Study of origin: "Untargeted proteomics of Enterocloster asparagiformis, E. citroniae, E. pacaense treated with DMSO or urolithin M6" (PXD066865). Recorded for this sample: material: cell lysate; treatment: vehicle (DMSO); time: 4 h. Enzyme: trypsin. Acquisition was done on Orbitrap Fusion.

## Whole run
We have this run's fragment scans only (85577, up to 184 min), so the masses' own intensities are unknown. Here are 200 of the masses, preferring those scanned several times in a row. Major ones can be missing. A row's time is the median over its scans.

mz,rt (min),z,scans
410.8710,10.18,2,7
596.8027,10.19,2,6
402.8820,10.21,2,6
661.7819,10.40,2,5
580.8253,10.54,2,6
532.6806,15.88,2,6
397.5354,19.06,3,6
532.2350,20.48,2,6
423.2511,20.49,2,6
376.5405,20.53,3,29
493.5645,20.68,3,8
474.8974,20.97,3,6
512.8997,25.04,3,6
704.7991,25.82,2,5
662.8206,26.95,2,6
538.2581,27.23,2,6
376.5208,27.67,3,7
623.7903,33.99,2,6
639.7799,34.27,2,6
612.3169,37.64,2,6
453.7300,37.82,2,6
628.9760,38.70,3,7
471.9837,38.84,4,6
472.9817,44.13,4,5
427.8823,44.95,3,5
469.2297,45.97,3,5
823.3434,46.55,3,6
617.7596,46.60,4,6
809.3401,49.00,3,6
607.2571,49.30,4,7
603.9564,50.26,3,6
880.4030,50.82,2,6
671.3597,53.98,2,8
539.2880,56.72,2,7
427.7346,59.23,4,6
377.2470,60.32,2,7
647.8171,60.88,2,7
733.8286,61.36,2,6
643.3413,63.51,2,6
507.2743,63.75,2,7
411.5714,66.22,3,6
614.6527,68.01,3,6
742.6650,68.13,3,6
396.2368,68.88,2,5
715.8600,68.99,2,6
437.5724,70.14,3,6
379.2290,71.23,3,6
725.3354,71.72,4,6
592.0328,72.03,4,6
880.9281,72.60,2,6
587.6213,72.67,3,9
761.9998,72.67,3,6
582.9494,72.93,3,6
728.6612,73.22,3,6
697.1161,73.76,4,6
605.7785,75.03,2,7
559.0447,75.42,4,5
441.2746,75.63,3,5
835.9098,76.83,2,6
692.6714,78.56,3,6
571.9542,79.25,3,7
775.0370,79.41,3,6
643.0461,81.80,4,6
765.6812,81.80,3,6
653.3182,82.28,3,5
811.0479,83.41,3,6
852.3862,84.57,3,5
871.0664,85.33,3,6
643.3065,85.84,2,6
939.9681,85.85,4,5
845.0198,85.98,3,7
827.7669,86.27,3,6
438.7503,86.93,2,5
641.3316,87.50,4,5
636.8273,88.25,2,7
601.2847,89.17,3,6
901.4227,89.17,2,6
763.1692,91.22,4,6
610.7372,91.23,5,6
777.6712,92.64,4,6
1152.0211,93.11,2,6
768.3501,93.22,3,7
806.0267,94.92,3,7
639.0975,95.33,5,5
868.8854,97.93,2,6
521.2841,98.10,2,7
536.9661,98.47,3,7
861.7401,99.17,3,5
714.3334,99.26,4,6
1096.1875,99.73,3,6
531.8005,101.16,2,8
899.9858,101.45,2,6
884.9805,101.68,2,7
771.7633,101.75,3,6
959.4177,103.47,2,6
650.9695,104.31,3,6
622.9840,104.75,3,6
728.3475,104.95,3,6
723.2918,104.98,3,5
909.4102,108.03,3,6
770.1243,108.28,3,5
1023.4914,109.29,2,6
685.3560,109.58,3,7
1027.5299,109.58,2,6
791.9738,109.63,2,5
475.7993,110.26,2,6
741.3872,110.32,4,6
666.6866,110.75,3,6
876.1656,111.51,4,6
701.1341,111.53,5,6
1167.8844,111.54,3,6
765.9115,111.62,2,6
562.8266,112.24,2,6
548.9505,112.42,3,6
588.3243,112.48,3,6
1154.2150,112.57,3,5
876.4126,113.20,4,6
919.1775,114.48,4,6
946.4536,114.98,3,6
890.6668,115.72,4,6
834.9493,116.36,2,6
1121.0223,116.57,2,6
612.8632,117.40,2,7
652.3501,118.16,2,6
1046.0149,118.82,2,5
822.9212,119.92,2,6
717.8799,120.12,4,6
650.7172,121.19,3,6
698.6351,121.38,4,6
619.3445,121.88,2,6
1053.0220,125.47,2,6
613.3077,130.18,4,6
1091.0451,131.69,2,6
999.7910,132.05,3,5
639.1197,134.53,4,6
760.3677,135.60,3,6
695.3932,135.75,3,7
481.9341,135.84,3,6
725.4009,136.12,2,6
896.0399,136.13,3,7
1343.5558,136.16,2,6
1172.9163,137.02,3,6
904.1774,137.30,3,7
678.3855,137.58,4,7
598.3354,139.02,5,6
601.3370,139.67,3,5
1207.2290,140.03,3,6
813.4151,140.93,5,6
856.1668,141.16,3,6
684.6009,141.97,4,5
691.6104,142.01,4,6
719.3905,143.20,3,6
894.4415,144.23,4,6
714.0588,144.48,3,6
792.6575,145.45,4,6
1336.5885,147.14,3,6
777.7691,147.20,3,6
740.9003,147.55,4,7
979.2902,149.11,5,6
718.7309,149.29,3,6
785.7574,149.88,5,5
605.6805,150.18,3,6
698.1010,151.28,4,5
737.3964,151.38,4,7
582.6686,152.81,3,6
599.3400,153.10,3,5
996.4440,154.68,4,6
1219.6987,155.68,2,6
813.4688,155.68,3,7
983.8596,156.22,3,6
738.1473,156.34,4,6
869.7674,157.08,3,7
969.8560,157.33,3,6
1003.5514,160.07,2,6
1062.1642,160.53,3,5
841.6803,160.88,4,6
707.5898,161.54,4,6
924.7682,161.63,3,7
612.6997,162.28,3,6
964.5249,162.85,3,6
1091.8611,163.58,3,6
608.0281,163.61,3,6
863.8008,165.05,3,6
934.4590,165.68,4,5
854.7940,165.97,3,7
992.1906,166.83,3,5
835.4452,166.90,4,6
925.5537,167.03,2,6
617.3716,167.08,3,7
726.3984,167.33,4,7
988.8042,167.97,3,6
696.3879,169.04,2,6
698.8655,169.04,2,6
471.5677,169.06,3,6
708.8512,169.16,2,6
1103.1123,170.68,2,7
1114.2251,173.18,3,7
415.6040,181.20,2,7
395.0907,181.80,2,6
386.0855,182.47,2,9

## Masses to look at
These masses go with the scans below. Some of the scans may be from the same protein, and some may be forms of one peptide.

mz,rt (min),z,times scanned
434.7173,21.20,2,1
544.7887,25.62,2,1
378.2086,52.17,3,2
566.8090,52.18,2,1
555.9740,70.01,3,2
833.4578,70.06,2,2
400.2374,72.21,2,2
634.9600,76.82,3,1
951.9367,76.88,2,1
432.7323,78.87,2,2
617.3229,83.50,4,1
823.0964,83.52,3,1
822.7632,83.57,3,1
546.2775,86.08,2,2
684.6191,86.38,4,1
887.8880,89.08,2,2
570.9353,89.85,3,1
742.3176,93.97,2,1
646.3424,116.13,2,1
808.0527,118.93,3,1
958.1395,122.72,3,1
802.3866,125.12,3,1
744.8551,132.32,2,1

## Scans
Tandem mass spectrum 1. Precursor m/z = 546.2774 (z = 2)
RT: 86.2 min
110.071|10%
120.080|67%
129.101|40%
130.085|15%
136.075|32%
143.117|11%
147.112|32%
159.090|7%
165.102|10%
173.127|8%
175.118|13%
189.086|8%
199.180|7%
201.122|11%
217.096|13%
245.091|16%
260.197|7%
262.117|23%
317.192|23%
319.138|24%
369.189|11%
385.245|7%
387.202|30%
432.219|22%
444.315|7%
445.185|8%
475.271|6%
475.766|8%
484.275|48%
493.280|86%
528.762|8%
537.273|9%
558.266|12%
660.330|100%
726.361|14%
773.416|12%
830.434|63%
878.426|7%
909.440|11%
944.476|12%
Candidate: FNGIDLDAAR
Conf.: 99%
Source protein: Serine--tRNA ligase (ABID13_005269, A0ABV2G5U5, Enterocloster citroniae)
Peaks accounted for:
imm. F 120.080
y1 175.118
b2-17 245.091
b2 262.117
y3 317.192
b3 319.138
b4 432.219
p-18^2 537.273
b6 660.330
y7 773.416
y8 830.434
y9 944.476

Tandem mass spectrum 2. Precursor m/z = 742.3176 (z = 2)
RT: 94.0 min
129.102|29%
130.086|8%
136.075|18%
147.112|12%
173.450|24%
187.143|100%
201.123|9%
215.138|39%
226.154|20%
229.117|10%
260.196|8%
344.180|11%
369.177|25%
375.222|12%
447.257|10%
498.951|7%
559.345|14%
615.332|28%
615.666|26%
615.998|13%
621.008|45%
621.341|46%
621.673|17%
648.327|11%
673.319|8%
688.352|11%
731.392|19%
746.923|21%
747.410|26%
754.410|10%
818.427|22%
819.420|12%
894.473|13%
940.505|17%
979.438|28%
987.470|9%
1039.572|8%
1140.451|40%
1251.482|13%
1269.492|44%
Candidate: TLEC[+58.0055]C[+58.0055]SGDLADLK
Conf.: 90%
Source protein: Serine--tRNA ligase (ABID13_005269, A0ABV2G5U5, Enterocloster citroniae)
Peaks accounted for:
y1-18 129.102
y1-17 130.086
y1 147.112
a2 187.143
int(DL-28) 201.123
b2 215.138
int(DL) 229.117
y2 260.196
b3 344.180
y3 375.222
y5 559.345
y7 731.392
y8 818.427
y9 979.438
y10 1140.451
y11-18 1251.482
y11 1269.492

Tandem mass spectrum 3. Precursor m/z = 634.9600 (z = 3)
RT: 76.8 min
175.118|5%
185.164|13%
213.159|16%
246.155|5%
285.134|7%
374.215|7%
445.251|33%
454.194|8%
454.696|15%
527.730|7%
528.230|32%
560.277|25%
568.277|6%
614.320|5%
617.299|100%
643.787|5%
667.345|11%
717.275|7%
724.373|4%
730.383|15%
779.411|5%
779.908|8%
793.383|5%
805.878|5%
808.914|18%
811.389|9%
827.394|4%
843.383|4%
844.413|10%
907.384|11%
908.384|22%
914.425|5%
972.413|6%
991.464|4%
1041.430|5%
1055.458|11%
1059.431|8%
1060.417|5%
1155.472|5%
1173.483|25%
Candidate: KYFEVGSC[+58.0055]SNLGDAQAR
Conf.: 90%
Source protein: Serine--tRNA ligase (ABID13_005269, A0ABV2G5U5, Enterocloster citroniae)
Peaks accounted for:
y1 175.118
y2 246.155
y3 374.215
y4 445.251
y5 560.277
b4 568.277
y6 617.299
b11^2 643.787
b5 667.345
b6 724.373
y7 730.383
b7-18 793.383
b7 811.389
y8-17 827.394
y8 844.413
y9-17 914.425
b8 972.413
b9-18 1041.430
b9 1059.431
b10-18 1155.472
b10 1173.483

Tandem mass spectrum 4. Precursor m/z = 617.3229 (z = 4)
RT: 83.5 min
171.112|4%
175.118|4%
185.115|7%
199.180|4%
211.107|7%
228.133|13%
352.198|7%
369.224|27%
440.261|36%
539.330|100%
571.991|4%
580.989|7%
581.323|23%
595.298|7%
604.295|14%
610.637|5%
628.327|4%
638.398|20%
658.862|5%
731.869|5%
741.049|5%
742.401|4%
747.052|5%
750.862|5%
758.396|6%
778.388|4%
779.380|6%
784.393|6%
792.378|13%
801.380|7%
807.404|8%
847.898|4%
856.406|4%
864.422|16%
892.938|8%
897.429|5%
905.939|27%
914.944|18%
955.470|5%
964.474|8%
Candidate: VQGEDGSKYLAHTLNNTVVAPPR
Conf.: 90%
Source protein: Serine--tRNA ligase (ABID13_005269, A0ABV2G5U5, Enterocloster citroniae)
Peaks accounted for:
int(VA) 171.112
y1 175.118
y3^2 185.115
b2-17 211.107
b2 228.133
y3-17 352.198
y3 369.224
y4 440.261
y5 539.330
y6 638.398
y21^3 747.052
b8 801.380
b15^2 807.404
b16^2 864.422
b17-18^2 905.939
b17^2 914.944
b18-18^2 955.470
b18^2 964.474

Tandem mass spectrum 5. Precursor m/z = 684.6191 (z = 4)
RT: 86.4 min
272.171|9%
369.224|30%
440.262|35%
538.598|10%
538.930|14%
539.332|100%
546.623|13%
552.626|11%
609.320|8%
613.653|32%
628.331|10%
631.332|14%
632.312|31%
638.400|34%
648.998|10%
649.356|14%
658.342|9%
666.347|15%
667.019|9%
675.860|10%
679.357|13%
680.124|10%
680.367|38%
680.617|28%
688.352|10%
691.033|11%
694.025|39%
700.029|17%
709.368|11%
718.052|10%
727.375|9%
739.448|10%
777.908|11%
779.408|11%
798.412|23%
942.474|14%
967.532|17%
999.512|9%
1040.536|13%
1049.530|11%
Compared with scan 4, this peptide measures about 269.18 Da heavier. Recurring here: scan 4's y3, y4, y5 and y6. Moved by the same mass, divided by the ion's charge: that scan's b17^2 to 1049.530 (b19^2 here).
Candidate: IRVQGEDGSKYLAHTLNNTVVAPPR
Conf.: 99%
Source protein: Serine--tRNA ligase (ABID13_005269, A0ABV2G5U5, Enterocloster citroniae)
Peaks accounted for:
y2 272.171
y3 369.224
y4 440.262
y5 539.332
b15^3 552.626
b17^3 628.331
y6 638.400
b18^3 666.347
p-18^4 680.124
p-17^4 680.367
p-17^4+i 680.617
b19^3 700.029
b13^2 709.368
y7 739.448
b14^2 777.908
b7 798.412
b9 942.474
y9 967.532
b19-18^2 1040.536
b19^2 1049.530

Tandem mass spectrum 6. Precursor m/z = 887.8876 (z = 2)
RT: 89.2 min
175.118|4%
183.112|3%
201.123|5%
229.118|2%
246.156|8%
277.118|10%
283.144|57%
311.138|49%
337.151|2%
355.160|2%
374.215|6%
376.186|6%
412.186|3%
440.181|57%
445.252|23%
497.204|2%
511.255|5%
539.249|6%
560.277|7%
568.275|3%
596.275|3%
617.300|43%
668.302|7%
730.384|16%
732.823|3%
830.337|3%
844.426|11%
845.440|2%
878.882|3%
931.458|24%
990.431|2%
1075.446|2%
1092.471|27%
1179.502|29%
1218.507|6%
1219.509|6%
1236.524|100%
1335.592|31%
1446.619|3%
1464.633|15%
Compared with scan 3, the neutral mass is about 128.10 Da lighter. The peaks in common include that scan's y1, y2, y3, y4, y5, y6, y7 and y8. Shifted by that mass: that scan's b4 to 440.181 (b3 here), b5 to 539.249 (b4 here), b6 to 596.275 (b5 here).
Candidate: YFEVGSC[+58.0055]SNLGDAQAR
Conf.: 90%
Source protein: Serine--tRNA ligase (ABID13_005269, A0ABV2G5U5, Enterocloster citroniae)
Peaks accounted for:
y1 175.118
int(EV-28) 201.123
int(EV) 229.118
y2 246.156
int(FE) 277.118
a2 283.144
b2 311.138
y3 374.215
int(FEV) 376.186
a3 412.186
b3 440.181
y4 445.252
a4 511.255
b4 539.249
y5 560.277
a5 568.275
b5 596.275
y6 617.300
y13^2 668.302
y7 730.384
y14^2 732.823
y8 844.426
p-18^2 878.882
y9 931.458
y10-17 1075.446
y10 1092.471
y11 1179.502
y12-18 1218.507
y12-17 1219.509
y12 1236.524
y13 1335.592
y14-18 1446.619
y14 1464.633

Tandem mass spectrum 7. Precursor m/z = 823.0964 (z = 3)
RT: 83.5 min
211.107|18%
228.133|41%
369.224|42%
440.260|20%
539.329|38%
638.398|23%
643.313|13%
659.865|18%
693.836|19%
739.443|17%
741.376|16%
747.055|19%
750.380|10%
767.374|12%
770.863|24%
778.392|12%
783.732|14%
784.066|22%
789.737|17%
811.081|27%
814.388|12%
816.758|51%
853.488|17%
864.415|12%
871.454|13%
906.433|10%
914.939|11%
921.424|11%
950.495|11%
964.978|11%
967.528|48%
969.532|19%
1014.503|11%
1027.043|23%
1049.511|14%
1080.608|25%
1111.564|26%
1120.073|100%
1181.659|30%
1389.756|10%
Candidate: VQGEDGSKYLAHTLNNTVVAPPR isolated at M+1
Conf.: 99%
Source protein: Serine--tRNA ligase (ABID13_005269, A0ABV2G5U5, Enterocloster citroniae)
Peaks accounted for:
b2-17 211.107
b2 228.133
y3 369.224
y4 440.260
y5 539.329
y6 638.398
b12^2 643.313
y12^2 659.865
b13^2 693.836
y7 739.443
b14-18^2 741.376
y21^3 747.055
b14^2 750.380
y22^3 789.737
p-18^3 816.758
y8 853.488
b16^2 864.415
b17-17^2 906.433
b17^2 914.939
y9-17 950.495
y9 967.528
y18^2 969.532
y19^2 1027.043
y10 1080.608
y21-17^2 1111.564
y21^2 1120.073
y11 1181.659
y13 1389.756

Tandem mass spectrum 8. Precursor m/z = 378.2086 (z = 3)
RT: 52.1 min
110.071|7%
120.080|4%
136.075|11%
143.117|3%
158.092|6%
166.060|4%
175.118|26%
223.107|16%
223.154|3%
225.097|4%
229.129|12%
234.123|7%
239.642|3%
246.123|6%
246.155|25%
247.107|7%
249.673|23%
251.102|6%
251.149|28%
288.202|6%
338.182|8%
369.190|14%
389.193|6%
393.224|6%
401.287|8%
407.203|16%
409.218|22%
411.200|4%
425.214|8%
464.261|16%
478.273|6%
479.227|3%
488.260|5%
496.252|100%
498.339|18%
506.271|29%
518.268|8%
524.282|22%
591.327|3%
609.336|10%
Candidate: LHSSVISYAR
Conf.: 99%
Source protein: Serine--tRNA ligase (ABID13_005269, A0ABV2G5U5, Enterocloster citroniae)
Peaks accounted for:
imm. H 110.071
imm. Y 136.075
y1-17 158.092
y1 175.118
int(SY-28) 223.107
a2 223.154
int(HS) 225.097
y2-17 229.129
y2 246.155
int(SY) 251.102
b2 251.149
b3 338.182
b4-18 407.203
y3 409.218
int(HSSV) 411.200
b4 425.214
y4-17 479.227
y4 496.252
b5-18 506.271
b5 524.282
y5-18 591.327
y5 609.336

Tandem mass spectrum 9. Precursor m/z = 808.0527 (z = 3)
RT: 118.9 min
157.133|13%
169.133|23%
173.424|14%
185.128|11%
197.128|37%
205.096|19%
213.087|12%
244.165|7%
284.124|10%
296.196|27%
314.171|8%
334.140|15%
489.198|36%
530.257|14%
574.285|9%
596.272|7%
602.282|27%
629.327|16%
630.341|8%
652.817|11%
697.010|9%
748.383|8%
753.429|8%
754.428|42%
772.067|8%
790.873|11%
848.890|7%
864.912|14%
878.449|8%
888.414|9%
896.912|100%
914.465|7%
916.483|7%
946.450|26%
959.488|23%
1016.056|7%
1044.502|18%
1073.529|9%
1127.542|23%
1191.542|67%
Candidate: FGEPVVPDFEIPYHTEIM[Oxidation]ER isolated at M+1
Conf.: 90%
Source protein: Serine--tRNA ligase (ABID13_005269, A0ABV2G5U5, Enterocloster citroniae)
Peaks accounted for:
int(PV-28) 169.133
int(PV) 197.128
b2 205.096
int(PD) 213.087
int(GEP) 284.124
int(PVV) 296.196
b3 334.140
int(PDFE) 489.198
b5 530.257
y9^2 596.272
int(PDFEI) 602.282
b6 629.327
y10^2 652.817
y12^2 790.873
b15^2 864.912
y14^2 896.912
y15^2 946.450
y17^2 1044.502
y9-64 1127.542
y9 1191.542

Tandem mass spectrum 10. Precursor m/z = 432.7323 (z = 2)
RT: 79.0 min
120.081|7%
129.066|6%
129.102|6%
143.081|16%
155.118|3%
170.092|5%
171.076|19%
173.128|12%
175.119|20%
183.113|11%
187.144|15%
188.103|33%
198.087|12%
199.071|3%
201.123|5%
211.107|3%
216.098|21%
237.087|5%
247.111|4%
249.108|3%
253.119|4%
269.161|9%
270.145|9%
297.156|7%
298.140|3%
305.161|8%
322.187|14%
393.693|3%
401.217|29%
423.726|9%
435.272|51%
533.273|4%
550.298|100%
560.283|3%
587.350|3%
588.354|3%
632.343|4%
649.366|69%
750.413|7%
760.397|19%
Candidate: NTVDLFR
Conf.: 99%
Source protein: Serine--tRNA ligase (ABID13_005269, A0ABV2G5U5, Enterocloster citroniae)
Peaks accounted for:
imm. F 120.081
int(TV-28) 173.128
y1 175.119
int(TV-18) 183.113
a2 188.103
b2-18 198.087
b2-17 199.071
int(TV) 201.123
b2 216.098
b3-18 297.156
b3-17 298.140
y2-17 305.161
y2 322.187
p-18^2 423.726
y3 435.272
y4-17 533.273
y4 550.298
y5-17 632.343
y5 649.366
y6 750.413

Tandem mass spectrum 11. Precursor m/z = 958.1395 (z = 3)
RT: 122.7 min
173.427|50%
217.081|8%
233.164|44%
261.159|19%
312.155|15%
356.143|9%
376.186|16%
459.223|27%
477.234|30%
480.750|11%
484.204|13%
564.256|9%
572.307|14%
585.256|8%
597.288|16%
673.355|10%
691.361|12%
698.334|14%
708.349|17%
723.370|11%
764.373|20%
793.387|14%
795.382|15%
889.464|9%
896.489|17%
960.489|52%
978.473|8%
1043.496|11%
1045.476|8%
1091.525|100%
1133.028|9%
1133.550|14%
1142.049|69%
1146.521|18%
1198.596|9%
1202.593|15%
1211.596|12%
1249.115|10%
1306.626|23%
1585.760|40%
Candidate: FIDTITPEEQLPQTLTSYSPC[+58.0055]FRK
Conf.: 90%
Source protein: Serine--tRNA ligase (ABID13_005269, A0ABV2G5U5, Enterocloster citroniae)
Peaks accounted for:
int(DT) 217.081
a2 233.164
b2 261.159
int(PEE) 356.143
b3 376.186
b4-18 459.223
b4 477.234
int(PEEQ) 484.204
b5-18 572.307
int(PEEQL) 597.288
b6-18 673.355
b6 691.361
y5 708.349
y13^2 793.387
y6 795.382
y16^2 978.473
y8 1045.476
y18^2 1091.525
y19^2 1142.049
y9 1146.521
y20^2 1198.596
y21^2 1249.115
y22^2 1306.626
y13 1585.760

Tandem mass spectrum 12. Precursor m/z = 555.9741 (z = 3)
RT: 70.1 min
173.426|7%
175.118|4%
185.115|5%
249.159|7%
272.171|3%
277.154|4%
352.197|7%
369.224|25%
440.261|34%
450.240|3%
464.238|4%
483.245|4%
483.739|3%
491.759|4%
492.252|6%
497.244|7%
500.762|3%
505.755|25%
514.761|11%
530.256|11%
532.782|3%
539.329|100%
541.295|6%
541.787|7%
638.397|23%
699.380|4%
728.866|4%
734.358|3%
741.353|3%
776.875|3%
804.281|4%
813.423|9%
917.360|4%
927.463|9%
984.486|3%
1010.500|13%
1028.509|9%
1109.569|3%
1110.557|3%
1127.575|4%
Against scan 4, this peptide measures about 800.36 Da lighter. Shared peaks include scan 4's y1, y3, y3^2, y4, y5 and y6. Shifted by that mass, divided by the ion's charge: that scan's b16^2 to 464.238 (b8^2 here), b17^2 to 514.761 (b9^2 here).
Candidate: YLAHTLNNTVVAPPR
Conf.: 99%
Source protein: Serine--tRNA ligase (ABID13_005269, A0ABV2G5U5, Enterocloster citroniae)
Peaks accounted for:
y1 175.118
y3^2 185.115
a2 249.159
y2 272.171
b2 277.154
y3-17 352.197
y3 369.224
y4 440.261
b8^2 464.238
b9-18^2 505.755
b9^2 514.761
y5 539.329
y6 638.397
b6 699.380
b7 813.423
b8 927.463
b9-18 1010.500
b9 1028.509
b10-18 1109.569
b10-17 1110.557
b10 1127.575

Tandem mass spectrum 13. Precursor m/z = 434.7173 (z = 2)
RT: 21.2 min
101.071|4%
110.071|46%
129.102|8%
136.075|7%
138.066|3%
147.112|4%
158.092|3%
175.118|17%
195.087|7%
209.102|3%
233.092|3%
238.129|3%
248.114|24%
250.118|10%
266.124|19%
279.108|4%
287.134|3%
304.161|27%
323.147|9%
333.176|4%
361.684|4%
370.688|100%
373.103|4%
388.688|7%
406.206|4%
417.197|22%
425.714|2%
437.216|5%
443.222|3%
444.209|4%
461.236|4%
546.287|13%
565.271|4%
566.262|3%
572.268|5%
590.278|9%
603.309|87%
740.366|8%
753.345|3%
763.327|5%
Candidate: GAHGIEER
Conf.: 50%
Also possible: GAHGLEER, 50%
These differ only by I and L, which have the same mass.
Source protein: Serine--tRNA ligase (ABID13_005269, A0ABV2G5U5, Enterocloster citroniae)
Peaks accounted for (first sequence):
a2 101.071
imm. H 110.071
y1-17 158.092
y1 175.118
int(HG) 195.087
int(AH) 209.102
a3 238.129
b3-18 248.114
b3 266.124
y2-17 287.134
y2 304.161
b4 323.147
y6-18^2 361.684
y6^2 370.688
y7^2 406.206
p-18^2 425.714
int(HGIE) 437.216
y4 546.287
b6 565.271
y5 603.309
y6 740.366

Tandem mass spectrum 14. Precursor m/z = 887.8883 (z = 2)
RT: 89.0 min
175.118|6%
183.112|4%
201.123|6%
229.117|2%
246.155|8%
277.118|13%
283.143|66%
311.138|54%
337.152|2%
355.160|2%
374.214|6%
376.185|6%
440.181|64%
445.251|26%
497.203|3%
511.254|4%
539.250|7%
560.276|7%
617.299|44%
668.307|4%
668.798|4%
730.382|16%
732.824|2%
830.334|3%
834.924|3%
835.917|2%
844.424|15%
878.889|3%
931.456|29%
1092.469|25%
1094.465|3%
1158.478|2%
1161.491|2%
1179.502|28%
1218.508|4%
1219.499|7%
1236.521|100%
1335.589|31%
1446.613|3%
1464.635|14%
The same precursor as scan 6 and at about the same time. The peaks in common include scan 6's y9, y10, y11, y12, y13, y13^2, y14 and y14^2.
Candidate: YFEVGSC[+58.0055]SNLGDAQAR
Conf.: 90%
Source protein: Serine--tRNA ligase (ABID13_005269, A0ABV2G5U5, Enterocloster citroniae)
Peaks accounted for:
y1 175.118
int(EV-28) 201.123
int(EV) 229.117
y2 246.155
int(FE) 277.118
a2 283.143
b2 311.138
y3 374.214
int(FEV) 376.185
b3 440.181
y4 445.251
a4 511.254
b4 539.250
y5 560.276
y6 617.299
y13^2 668.307
y7 730.382
y14^2 732.824
y8 844.424
p-18^2 878.889
y9 931.456
y10 1092.469
b10 1158.478
y11-18 1161.491
y11 1179.502
y12-18 1218.508
y12-17 1219.499
y12 1236.521
y13 1335.589
y14-18 1446.613
y14 1464.635

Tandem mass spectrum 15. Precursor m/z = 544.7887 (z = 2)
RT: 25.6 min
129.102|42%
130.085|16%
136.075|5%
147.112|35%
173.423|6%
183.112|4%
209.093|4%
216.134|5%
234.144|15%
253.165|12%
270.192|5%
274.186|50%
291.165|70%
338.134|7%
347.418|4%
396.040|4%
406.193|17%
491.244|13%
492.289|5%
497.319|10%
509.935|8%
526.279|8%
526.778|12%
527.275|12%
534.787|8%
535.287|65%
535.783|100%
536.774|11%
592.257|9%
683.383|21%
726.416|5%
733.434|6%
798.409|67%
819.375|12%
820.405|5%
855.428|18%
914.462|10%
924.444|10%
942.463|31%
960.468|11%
Candidate: IRVQGEDGSK
Conf.: 99%
Source protein: Serine--tRNA ligase (ABID13_005269, A0ABV2G5U5, Enterocloster citroniae)
Peaks accounted for:
y1-18 129.102
y1-17 130.085
y1 147.112
y2-18 216.134
y2 234.144
b2-17 253.165
b2 270.192
y3 291.165
y4 406.193
b4 497.319
p-18^2 535.783
y6 592.257
b6 683.383
b7 798.409
y8 819.375
b8 855.428
a9 914.462
b9-18 924.444
b9 942.463

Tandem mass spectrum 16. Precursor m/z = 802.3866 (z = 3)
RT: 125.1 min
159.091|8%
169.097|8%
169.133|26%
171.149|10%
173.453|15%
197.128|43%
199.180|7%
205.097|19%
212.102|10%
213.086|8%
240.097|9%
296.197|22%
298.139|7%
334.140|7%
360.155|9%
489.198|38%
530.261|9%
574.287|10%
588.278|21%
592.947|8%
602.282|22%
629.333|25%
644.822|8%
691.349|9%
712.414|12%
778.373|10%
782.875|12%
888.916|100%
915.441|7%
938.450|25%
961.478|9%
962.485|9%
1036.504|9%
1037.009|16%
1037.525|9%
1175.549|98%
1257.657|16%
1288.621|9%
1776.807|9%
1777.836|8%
Candidate: FGEPVVPDFEIPYHTEIMER
Conf.: 90%
Source protein: Serine--tRNA ligase (ABID13_005269, A0ABV2G5U5, Enterocloster citroniae)
Peaks accounted for:
int(PV-28) 169.133
int(PV) 197.128
b2 205.097
int(PD) 213.086
int(PVV) 296.197
b3 334.140
int(PDF) 360.155
int(PDFE) 489.198
b5 530.261
y9^2 588.278
int(PDFEI) 602.282
b6 629.333
y10^2 644.822
y6 778.373
y12^2 782.875
y14^2 888.916
y7 915.441
y15^2 938.450
y17^2 1036.504
y17^2+i 1037.009
y9 1175.549
y10 1288.621
y14 1776.807

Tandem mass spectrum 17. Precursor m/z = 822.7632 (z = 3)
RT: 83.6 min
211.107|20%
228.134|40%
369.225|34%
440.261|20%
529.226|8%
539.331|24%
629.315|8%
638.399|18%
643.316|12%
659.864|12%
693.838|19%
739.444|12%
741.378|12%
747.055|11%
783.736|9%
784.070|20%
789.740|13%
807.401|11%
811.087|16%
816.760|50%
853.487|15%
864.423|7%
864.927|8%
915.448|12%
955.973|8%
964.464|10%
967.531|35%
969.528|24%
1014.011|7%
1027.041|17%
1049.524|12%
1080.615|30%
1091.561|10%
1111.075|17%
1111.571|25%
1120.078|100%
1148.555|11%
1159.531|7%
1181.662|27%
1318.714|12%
Same neutral mass as scan 4, at another charge and at about the same time. Shared peaks include that scan's b2, b15^2, b16^2, y3, y4, y5, y6 and y21^3.
Candidate: VQGEDGSKYLAHTLNNTVVAPPR
Conf.: 99%
Source protein: Serine--tRNA ligase (ABID13_005269, A0ABV2G5U5, Enterocloster citroniae)
Peaks accounted for:
b2-17 211.107
b2 228.134
y3 369.225
y4 440.261
b5 529.226
y5 539.331
y6 638.399
b12^2 643.316
y12^2 659.864
b13^2 693.838
y7 739.444
b14-18^2 741.378
y21^3 747.055
y22^3 789.740
b15^2 807.401
p-18^3 816.760
y8 853.487
b16^2 864.423
b16^2+i 864.927
b18-17^2 955.973
y9 967.531
y18^2 969.528
b19^2 1014.011
y19^2 1027.041
b20^2 1049.524
y10 1080.615
y20^2 1091.561
y21-18^2 1111.075
y21-17^2 1111.571
y21^2 1120.078
b11 1148.555
y11 1181.662
y12 1318.714

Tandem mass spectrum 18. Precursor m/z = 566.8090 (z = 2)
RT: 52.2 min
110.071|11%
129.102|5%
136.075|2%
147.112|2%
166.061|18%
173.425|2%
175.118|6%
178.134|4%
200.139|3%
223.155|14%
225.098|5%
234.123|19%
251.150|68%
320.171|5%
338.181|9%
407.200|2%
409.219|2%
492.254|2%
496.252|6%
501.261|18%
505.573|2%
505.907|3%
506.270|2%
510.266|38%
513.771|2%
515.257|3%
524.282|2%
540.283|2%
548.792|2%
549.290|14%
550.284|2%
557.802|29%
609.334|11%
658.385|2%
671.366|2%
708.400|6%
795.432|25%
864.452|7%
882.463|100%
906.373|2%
The same neutral mass as scan 8, at another charge and at about the same time. Recurring here: that scan's b2, b3, b5, y1, y3, y4 and y5.
Candidate: LHSSVISYAR
Conf.: 99%
Source protein: Serine--tRNA ligase (ABID13_005269, A0ABV2G5U5, Enterocloster citroniae)
Peaks accounted for:
imm. H 110.071
imm. Y 136.075
y1 175.118
a2 223.155
int(HS) 225.098
b2 251.150
b3-18 320.171
b3 338.181
b4-18 407.200
y3 409.219
y4 496.252
y9-18^2 501.261
b5-18 506.270
y9^2 510.266
b5 524.282
p-18^2 557.802
y5 609.334
y6 708.400
y7 795.432
y8-18 864.452
y8 882.463

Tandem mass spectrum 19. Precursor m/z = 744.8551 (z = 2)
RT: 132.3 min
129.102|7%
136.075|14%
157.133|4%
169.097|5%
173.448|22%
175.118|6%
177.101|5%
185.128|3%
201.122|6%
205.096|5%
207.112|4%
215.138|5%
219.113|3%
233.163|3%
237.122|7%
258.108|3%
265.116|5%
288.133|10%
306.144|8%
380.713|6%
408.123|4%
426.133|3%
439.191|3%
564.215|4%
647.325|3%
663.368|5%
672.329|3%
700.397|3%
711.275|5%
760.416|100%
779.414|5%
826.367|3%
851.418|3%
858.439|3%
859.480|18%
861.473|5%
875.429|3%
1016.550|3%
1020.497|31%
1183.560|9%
Candidate: GFTYC[+58.0055]VPPFMIR
Conf.: 90%
Source protein: Serine--tRNA ligase (ABID13_005269, A0ABV2G5U5, Enterocloster citroniae)
Peaks accounted for:
imm. Y 136.075
y1 175.118
a2 177.101
b2 205.096
int(TY-28) 237.122
int(TY) 265.116
b3-18 288.133
b3 306.144
y6^2 380.713
int(TYC[+58.0055]-18) 408.123
int(TYC[+58.0055]) 426.133
y5 663.368
b6-18 711.275
y6 760.416
y7 859.480
y8 1020.497
y9 1183.560

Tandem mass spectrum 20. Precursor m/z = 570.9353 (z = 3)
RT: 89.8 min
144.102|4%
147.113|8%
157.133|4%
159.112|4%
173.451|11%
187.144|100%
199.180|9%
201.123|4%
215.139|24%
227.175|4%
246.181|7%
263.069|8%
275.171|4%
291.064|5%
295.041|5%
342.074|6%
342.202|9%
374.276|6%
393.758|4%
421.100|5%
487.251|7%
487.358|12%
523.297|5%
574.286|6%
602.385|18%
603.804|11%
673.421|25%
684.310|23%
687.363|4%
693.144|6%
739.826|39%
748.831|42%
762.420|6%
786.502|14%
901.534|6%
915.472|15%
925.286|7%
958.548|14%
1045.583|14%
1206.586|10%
Relative to scan 2, the neutral mass is about 227.16 Da heavier. The peaks in common include that scan's b2 and y1. Shifted by that mass: that scan's y2 to 487.358 (y4 here), y3 to 602.385 (y5 here), y5 to 786.502 (y7 here), y7 to 958.548 (y9 here), y8 to 1045.583 (y10 here).
Candidate: TLEC[+58.0055]C[+58.0055]SGDLADLKVK
Conf.: 90%
Source protein: Serine--tRNA ligase (ABID13_005269, A0ABV2G5U5, Enterocloster citroniae)
Peaks accounted for:
y1 147.113
a2 187.144
b2 215.139
y2 246.181
int(EC[+58.0055]-28) 263.069
int(EC[+58.0055]) 291.064
y3 374.276
y7^2 393.758
int(C[+58.0055]SGD) 421.100
y4 487.358
y10^2 523.297
y5 602.385
y11^2 603.804
y6 673.421
y12^2 684.310
y13-18^2 739.826
y13^2 748.831
y7 786.502
y8 901.534
b8 925.286
y9 958.548
y10 1045.583
y11 1206.586

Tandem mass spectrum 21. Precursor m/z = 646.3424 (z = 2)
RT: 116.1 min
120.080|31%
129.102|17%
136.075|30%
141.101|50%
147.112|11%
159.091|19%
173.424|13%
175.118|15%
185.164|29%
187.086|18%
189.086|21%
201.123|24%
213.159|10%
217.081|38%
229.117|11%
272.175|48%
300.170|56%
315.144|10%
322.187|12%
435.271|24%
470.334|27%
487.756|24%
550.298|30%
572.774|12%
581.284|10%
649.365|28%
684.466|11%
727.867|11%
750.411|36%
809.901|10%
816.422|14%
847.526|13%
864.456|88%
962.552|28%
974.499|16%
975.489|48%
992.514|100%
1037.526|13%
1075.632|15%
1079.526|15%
Relative to scan 10, the neutral mass is about 427.22 Da heavier. The peaks in common include scan 10's y1, y2, y3, y4, y5 and y6.
Candidate: LWQNTVDLFR
Conf.: 99%
Source protein: Serine--tRNA ligase (ABID13_005269, A0ABV2G5U5, Enterocloster citroniae)
Peaks accounted for:
imm. F 120.080
imm. W 159.091
y1 175.118
int(TV) 201.123
int(DL) 229.117
a2 272.175
b2 300.170
int(WQ) 315.144
y2 322.187
y3 435.271
y8-18^2 487.756
y4 550.298
y9-17^2 581.284
y5 649.365
y6 750.411
y7 864.456
y8-18 974.499
y8-17 975.489
y8 992.514
Probable second peptide in the scan: SEIDYTLPILK, 2+, precursor 646.36. Ions: y1 147.112, b2 217.081, y4 470.334, y6 684.466, y7 847.526, y8 962.552, y9 1075.632

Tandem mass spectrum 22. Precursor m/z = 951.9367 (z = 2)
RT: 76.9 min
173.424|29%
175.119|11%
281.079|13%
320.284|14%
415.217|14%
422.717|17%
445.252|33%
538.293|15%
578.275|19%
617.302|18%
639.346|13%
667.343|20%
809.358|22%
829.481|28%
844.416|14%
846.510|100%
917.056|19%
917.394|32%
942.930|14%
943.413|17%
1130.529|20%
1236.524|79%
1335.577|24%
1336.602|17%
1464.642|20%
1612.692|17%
The same neutral mass as scan 3, in a different charge state and at about the same time. Recurring here: scan 3's b5, y1, y4, y6 and y8.
Candidate: KYFEVGSC[+58.0055]SNLGDAQAR
Conf.: 90%
Source protein: Serine--tRNA ligase (ABID13_005269, A0ABV2G5U5, Enterocloster citroniae)
Peaks accounted for:
y1 175.119
y8^2 422.717
y4 445.252
y6 617.302
a5 639.346
b5 667.343
y8 844.416
p-18^2 942.930
p-17^2 943.413
y12 1236.524
y13 1335.577
y14 1464.642

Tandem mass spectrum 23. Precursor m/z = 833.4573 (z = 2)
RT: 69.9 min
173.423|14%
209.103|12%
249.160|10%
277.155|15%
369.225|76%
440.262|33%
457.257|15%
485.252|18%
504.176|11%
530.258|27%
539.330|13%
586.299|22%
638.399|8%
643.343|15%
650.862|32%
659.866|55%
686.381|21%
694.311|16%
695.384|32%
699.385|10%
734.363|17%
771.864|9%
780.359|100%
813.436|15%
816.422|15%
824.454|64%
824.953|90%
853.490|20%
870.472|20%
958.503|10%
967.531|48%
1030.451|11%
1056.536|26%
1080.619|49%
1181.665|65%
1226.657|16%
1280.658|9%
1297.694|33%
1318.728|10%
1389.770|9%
Same neutral mass as scan 12, at another charge and at about the same time. The peaks in common include that scan's b2, b6, y3, y4, y5 and y6.
Candidate: YLAHTLNNTVVAPPR
Conf.: 99%
Source protein: Serine--tRNA ligase (ABID13_005269, A0ABV2G5U5, Enterocloster citroniae)
Peaks accounted for:
int(AH) 209.103
a2 249.160
b2 277.155
y3 369.225
y4 440.262
a4 457.257
b4 485.252
y5 539.330
b5 586.299
y6 638.399
y12-18^2 650.862
y12^2 659.866
y13-18^2 686.381
y13^2 695.384
b6 699.385
p-18^2 824.454
p-17^2 824.953
y8 853.490
y9 967.531
y10 1080.619
y11 1181.665
b11 1226.657
b12-17 1280.658
b12 1297.694
y12 1318.728
y13 1389.770

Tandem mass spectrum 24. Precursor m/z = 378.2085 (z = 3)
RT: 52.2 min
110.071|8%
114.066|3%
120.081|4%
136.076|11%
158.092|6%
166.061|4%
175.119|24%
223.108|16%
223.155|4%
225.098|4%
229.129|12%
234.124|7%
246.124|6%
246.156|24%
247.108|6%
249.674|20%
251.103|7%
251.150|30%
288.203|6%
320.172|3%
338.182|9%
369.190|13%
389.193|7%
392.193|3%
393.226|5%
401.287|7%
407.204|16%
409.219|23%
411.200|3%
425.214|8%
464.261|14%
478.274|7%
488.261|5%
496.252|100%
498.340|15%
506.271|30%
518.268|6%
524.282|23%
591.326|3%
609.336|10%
Same neutral mass as scan 18, at another charge and at about the same time. The peaks in common include scan 18's b2, b3, b5, y1, y3, y4 and y5.
Candidate: LHSSVISYAR
Conf.: 99%
Source protein: Serine--tRNA ligase (ABID13_005269, A0ABV2G5U5, Enterocloster citroniae)
Peaks accounted for:
imm. H 110.071
imm. Y 136.076
y1-17 158.092
y1 175.119
int(SY-28) 223.108
a2 223.155
int(HS) 225.098
y2-17 229.129
y2 246.156
int(SY) 251.103
b2 251.150
b3-18 320.172
b3 338.182
y3-17 392.193
b4-18 407.204
y3 409.219
int(HSSV) 411.200
b4 425.214
y4 496.252
b5-18 506.271
b5 524.282
y5-18 591.326
y5 609.336

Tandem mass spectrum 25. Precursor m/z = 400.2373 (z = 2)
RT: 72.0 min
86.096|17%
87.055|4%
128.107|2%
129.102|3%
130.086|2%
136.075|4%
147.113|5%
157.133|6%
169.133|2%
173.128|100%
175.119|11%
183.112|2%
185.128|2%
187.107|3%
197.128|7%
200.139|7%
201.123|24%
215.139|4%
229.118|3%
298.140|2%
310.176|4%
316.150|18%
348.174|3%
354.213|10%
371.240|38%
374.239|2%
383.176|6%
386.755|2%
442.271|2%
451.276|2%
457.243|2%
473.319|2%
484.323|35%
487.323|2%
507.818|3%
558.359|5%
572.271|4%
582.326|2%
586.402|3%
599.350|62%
Candidate: SLDIPVR
Conf.: 99%
Source protein: Serine--tRNA ligase (ABID13_005269, A0ABV2G5U5, Enterocloster citroniae)
Peaks accounted for:
imm. L/I 86.096
int(PV-28) 169.133
a2 173.128
y1 175.119
b2-18 183.112
int(PV) 197.128
b2 201.123
int(LD) 229.118
b3-18 298.140
b3 316.150
y3-17 354.213
y3 371.240
y4 484.323
y5-17 582.326
y5 599.350

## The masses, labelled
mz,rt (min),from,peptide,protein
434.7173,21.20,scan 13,GAHGIEER (I or L uncertain),Serine--tRNA ligase (A0ABV2G5U5)
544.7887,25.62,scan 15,IRVQGEDGSK,Serine--tRNA ligase (A0ABV2G5U5)
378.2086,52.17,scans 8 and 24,LHSSVISYAR,Serine--tRNA ligase (A0ABV2G5U5)
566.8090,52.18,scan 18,LHSSVISYAR,Serine--tRNA ligase (A0ABV2G5U5)
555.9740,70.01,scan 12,YLAHTLNNTVVAPPR,Serine--tRNA ligase (A0ABV2G5U5)
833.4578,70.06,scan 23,YLAHTLNNTVVAPPR,Serine--tRNA ligase (A0ABV2G5U5)
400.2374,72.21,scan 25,SLDIPVR,Serine--tRNA ligase (A0ABV2G5U5)
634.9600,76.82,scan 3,KYFEVGSC[+58.0055]SNLGDAQAR,Serine--tRNA ligase (A0ABV2G5U5)
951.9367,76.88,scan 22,KYFEVGSC[+58.0055]SNLGDAQAR,Serine--tRNA ligase (A0ABV2G5U5)
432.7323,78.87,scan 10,NTVDLFR,Serine--tRNA ligase (A0ABV2G5U5)
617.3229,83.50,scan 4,VQGEDGSKYLAHTLNNTVVAPPR,Serine--tRNA ligase (A0ABV2G5U5)
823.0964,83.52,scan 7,VQGEDGSKYLAHTLNNTVVAPPR isolated at M+1,Serine--tRNA ligase (A0ABV2G5U5)
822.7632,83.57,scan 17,VQGEDGSKYLAHTLNNTVVAPPR,Serine--tRNA ligase (A0ABV2G5U5)
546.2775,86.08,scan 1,FNGIDLDAAR,Serine--tRNA ligase (A0ABV2G5U5)
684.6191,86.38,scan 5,IRVQGEDGSKYLAHTLNNTVVAPPR,Serine--tRNA ligase (A0ABV2G5U5)
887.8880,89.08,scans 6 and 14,YFEVGSC[+58.0055]SNLGDAQAR,Serine--tRNA ligase (A0ABV2G5U5)
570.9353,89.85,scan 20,TLEC[+58.0055]C[+58.0055]SGDLADLKVK,Serine--tRNA ligase (A0ABV2G5U5)
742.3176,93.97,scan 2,TLEC[+58.0055]C[+58.0055]SGDLADLK,Serine--tRNA ligase (A0ABV2G5U5)
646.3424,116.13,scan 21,LWQNTVDLFR,Serine--tRNA ligase (A0ABV2G5U5)
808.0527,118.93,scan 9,FGEPVVPDFEIPYHTEIM[Oxidation]ER isolated at M+1,Serine--tRNA ligase (A0ABV2G5U5)
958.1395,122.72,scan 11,FIDTITPEEQLPQTLTSYSPC[+58.0055]FRK,Serine--tRNA ligase (A0ABV2G5U5)
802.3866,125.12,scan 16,FGEPVVPDFEIPYHTEIMER,Serine--tRNA ligase (A0ABV2G5U5)
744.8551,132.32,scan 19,GFTYC[+58.0055]VPPFMIR,Serine--tRNA ligase (A0ABV2G5U5)

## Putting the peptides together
- Scans 1, 2, 3, 4, 5, 6, 7, 8, 9, 10, 11, 12, 13, 14, 15, 16, 17, 18, 19, 20, 21, 22, 23, 24 and 25: 17 peptides of Serine--tRNA ligase (ABID13_005269, A0ABV2G5U5, Enterocloster citroniae). These scans cover residues 131-160, 177-186, 193-204, 243-266, 269-276, 305-336, 349-365 and 369-393 of its 429 residues.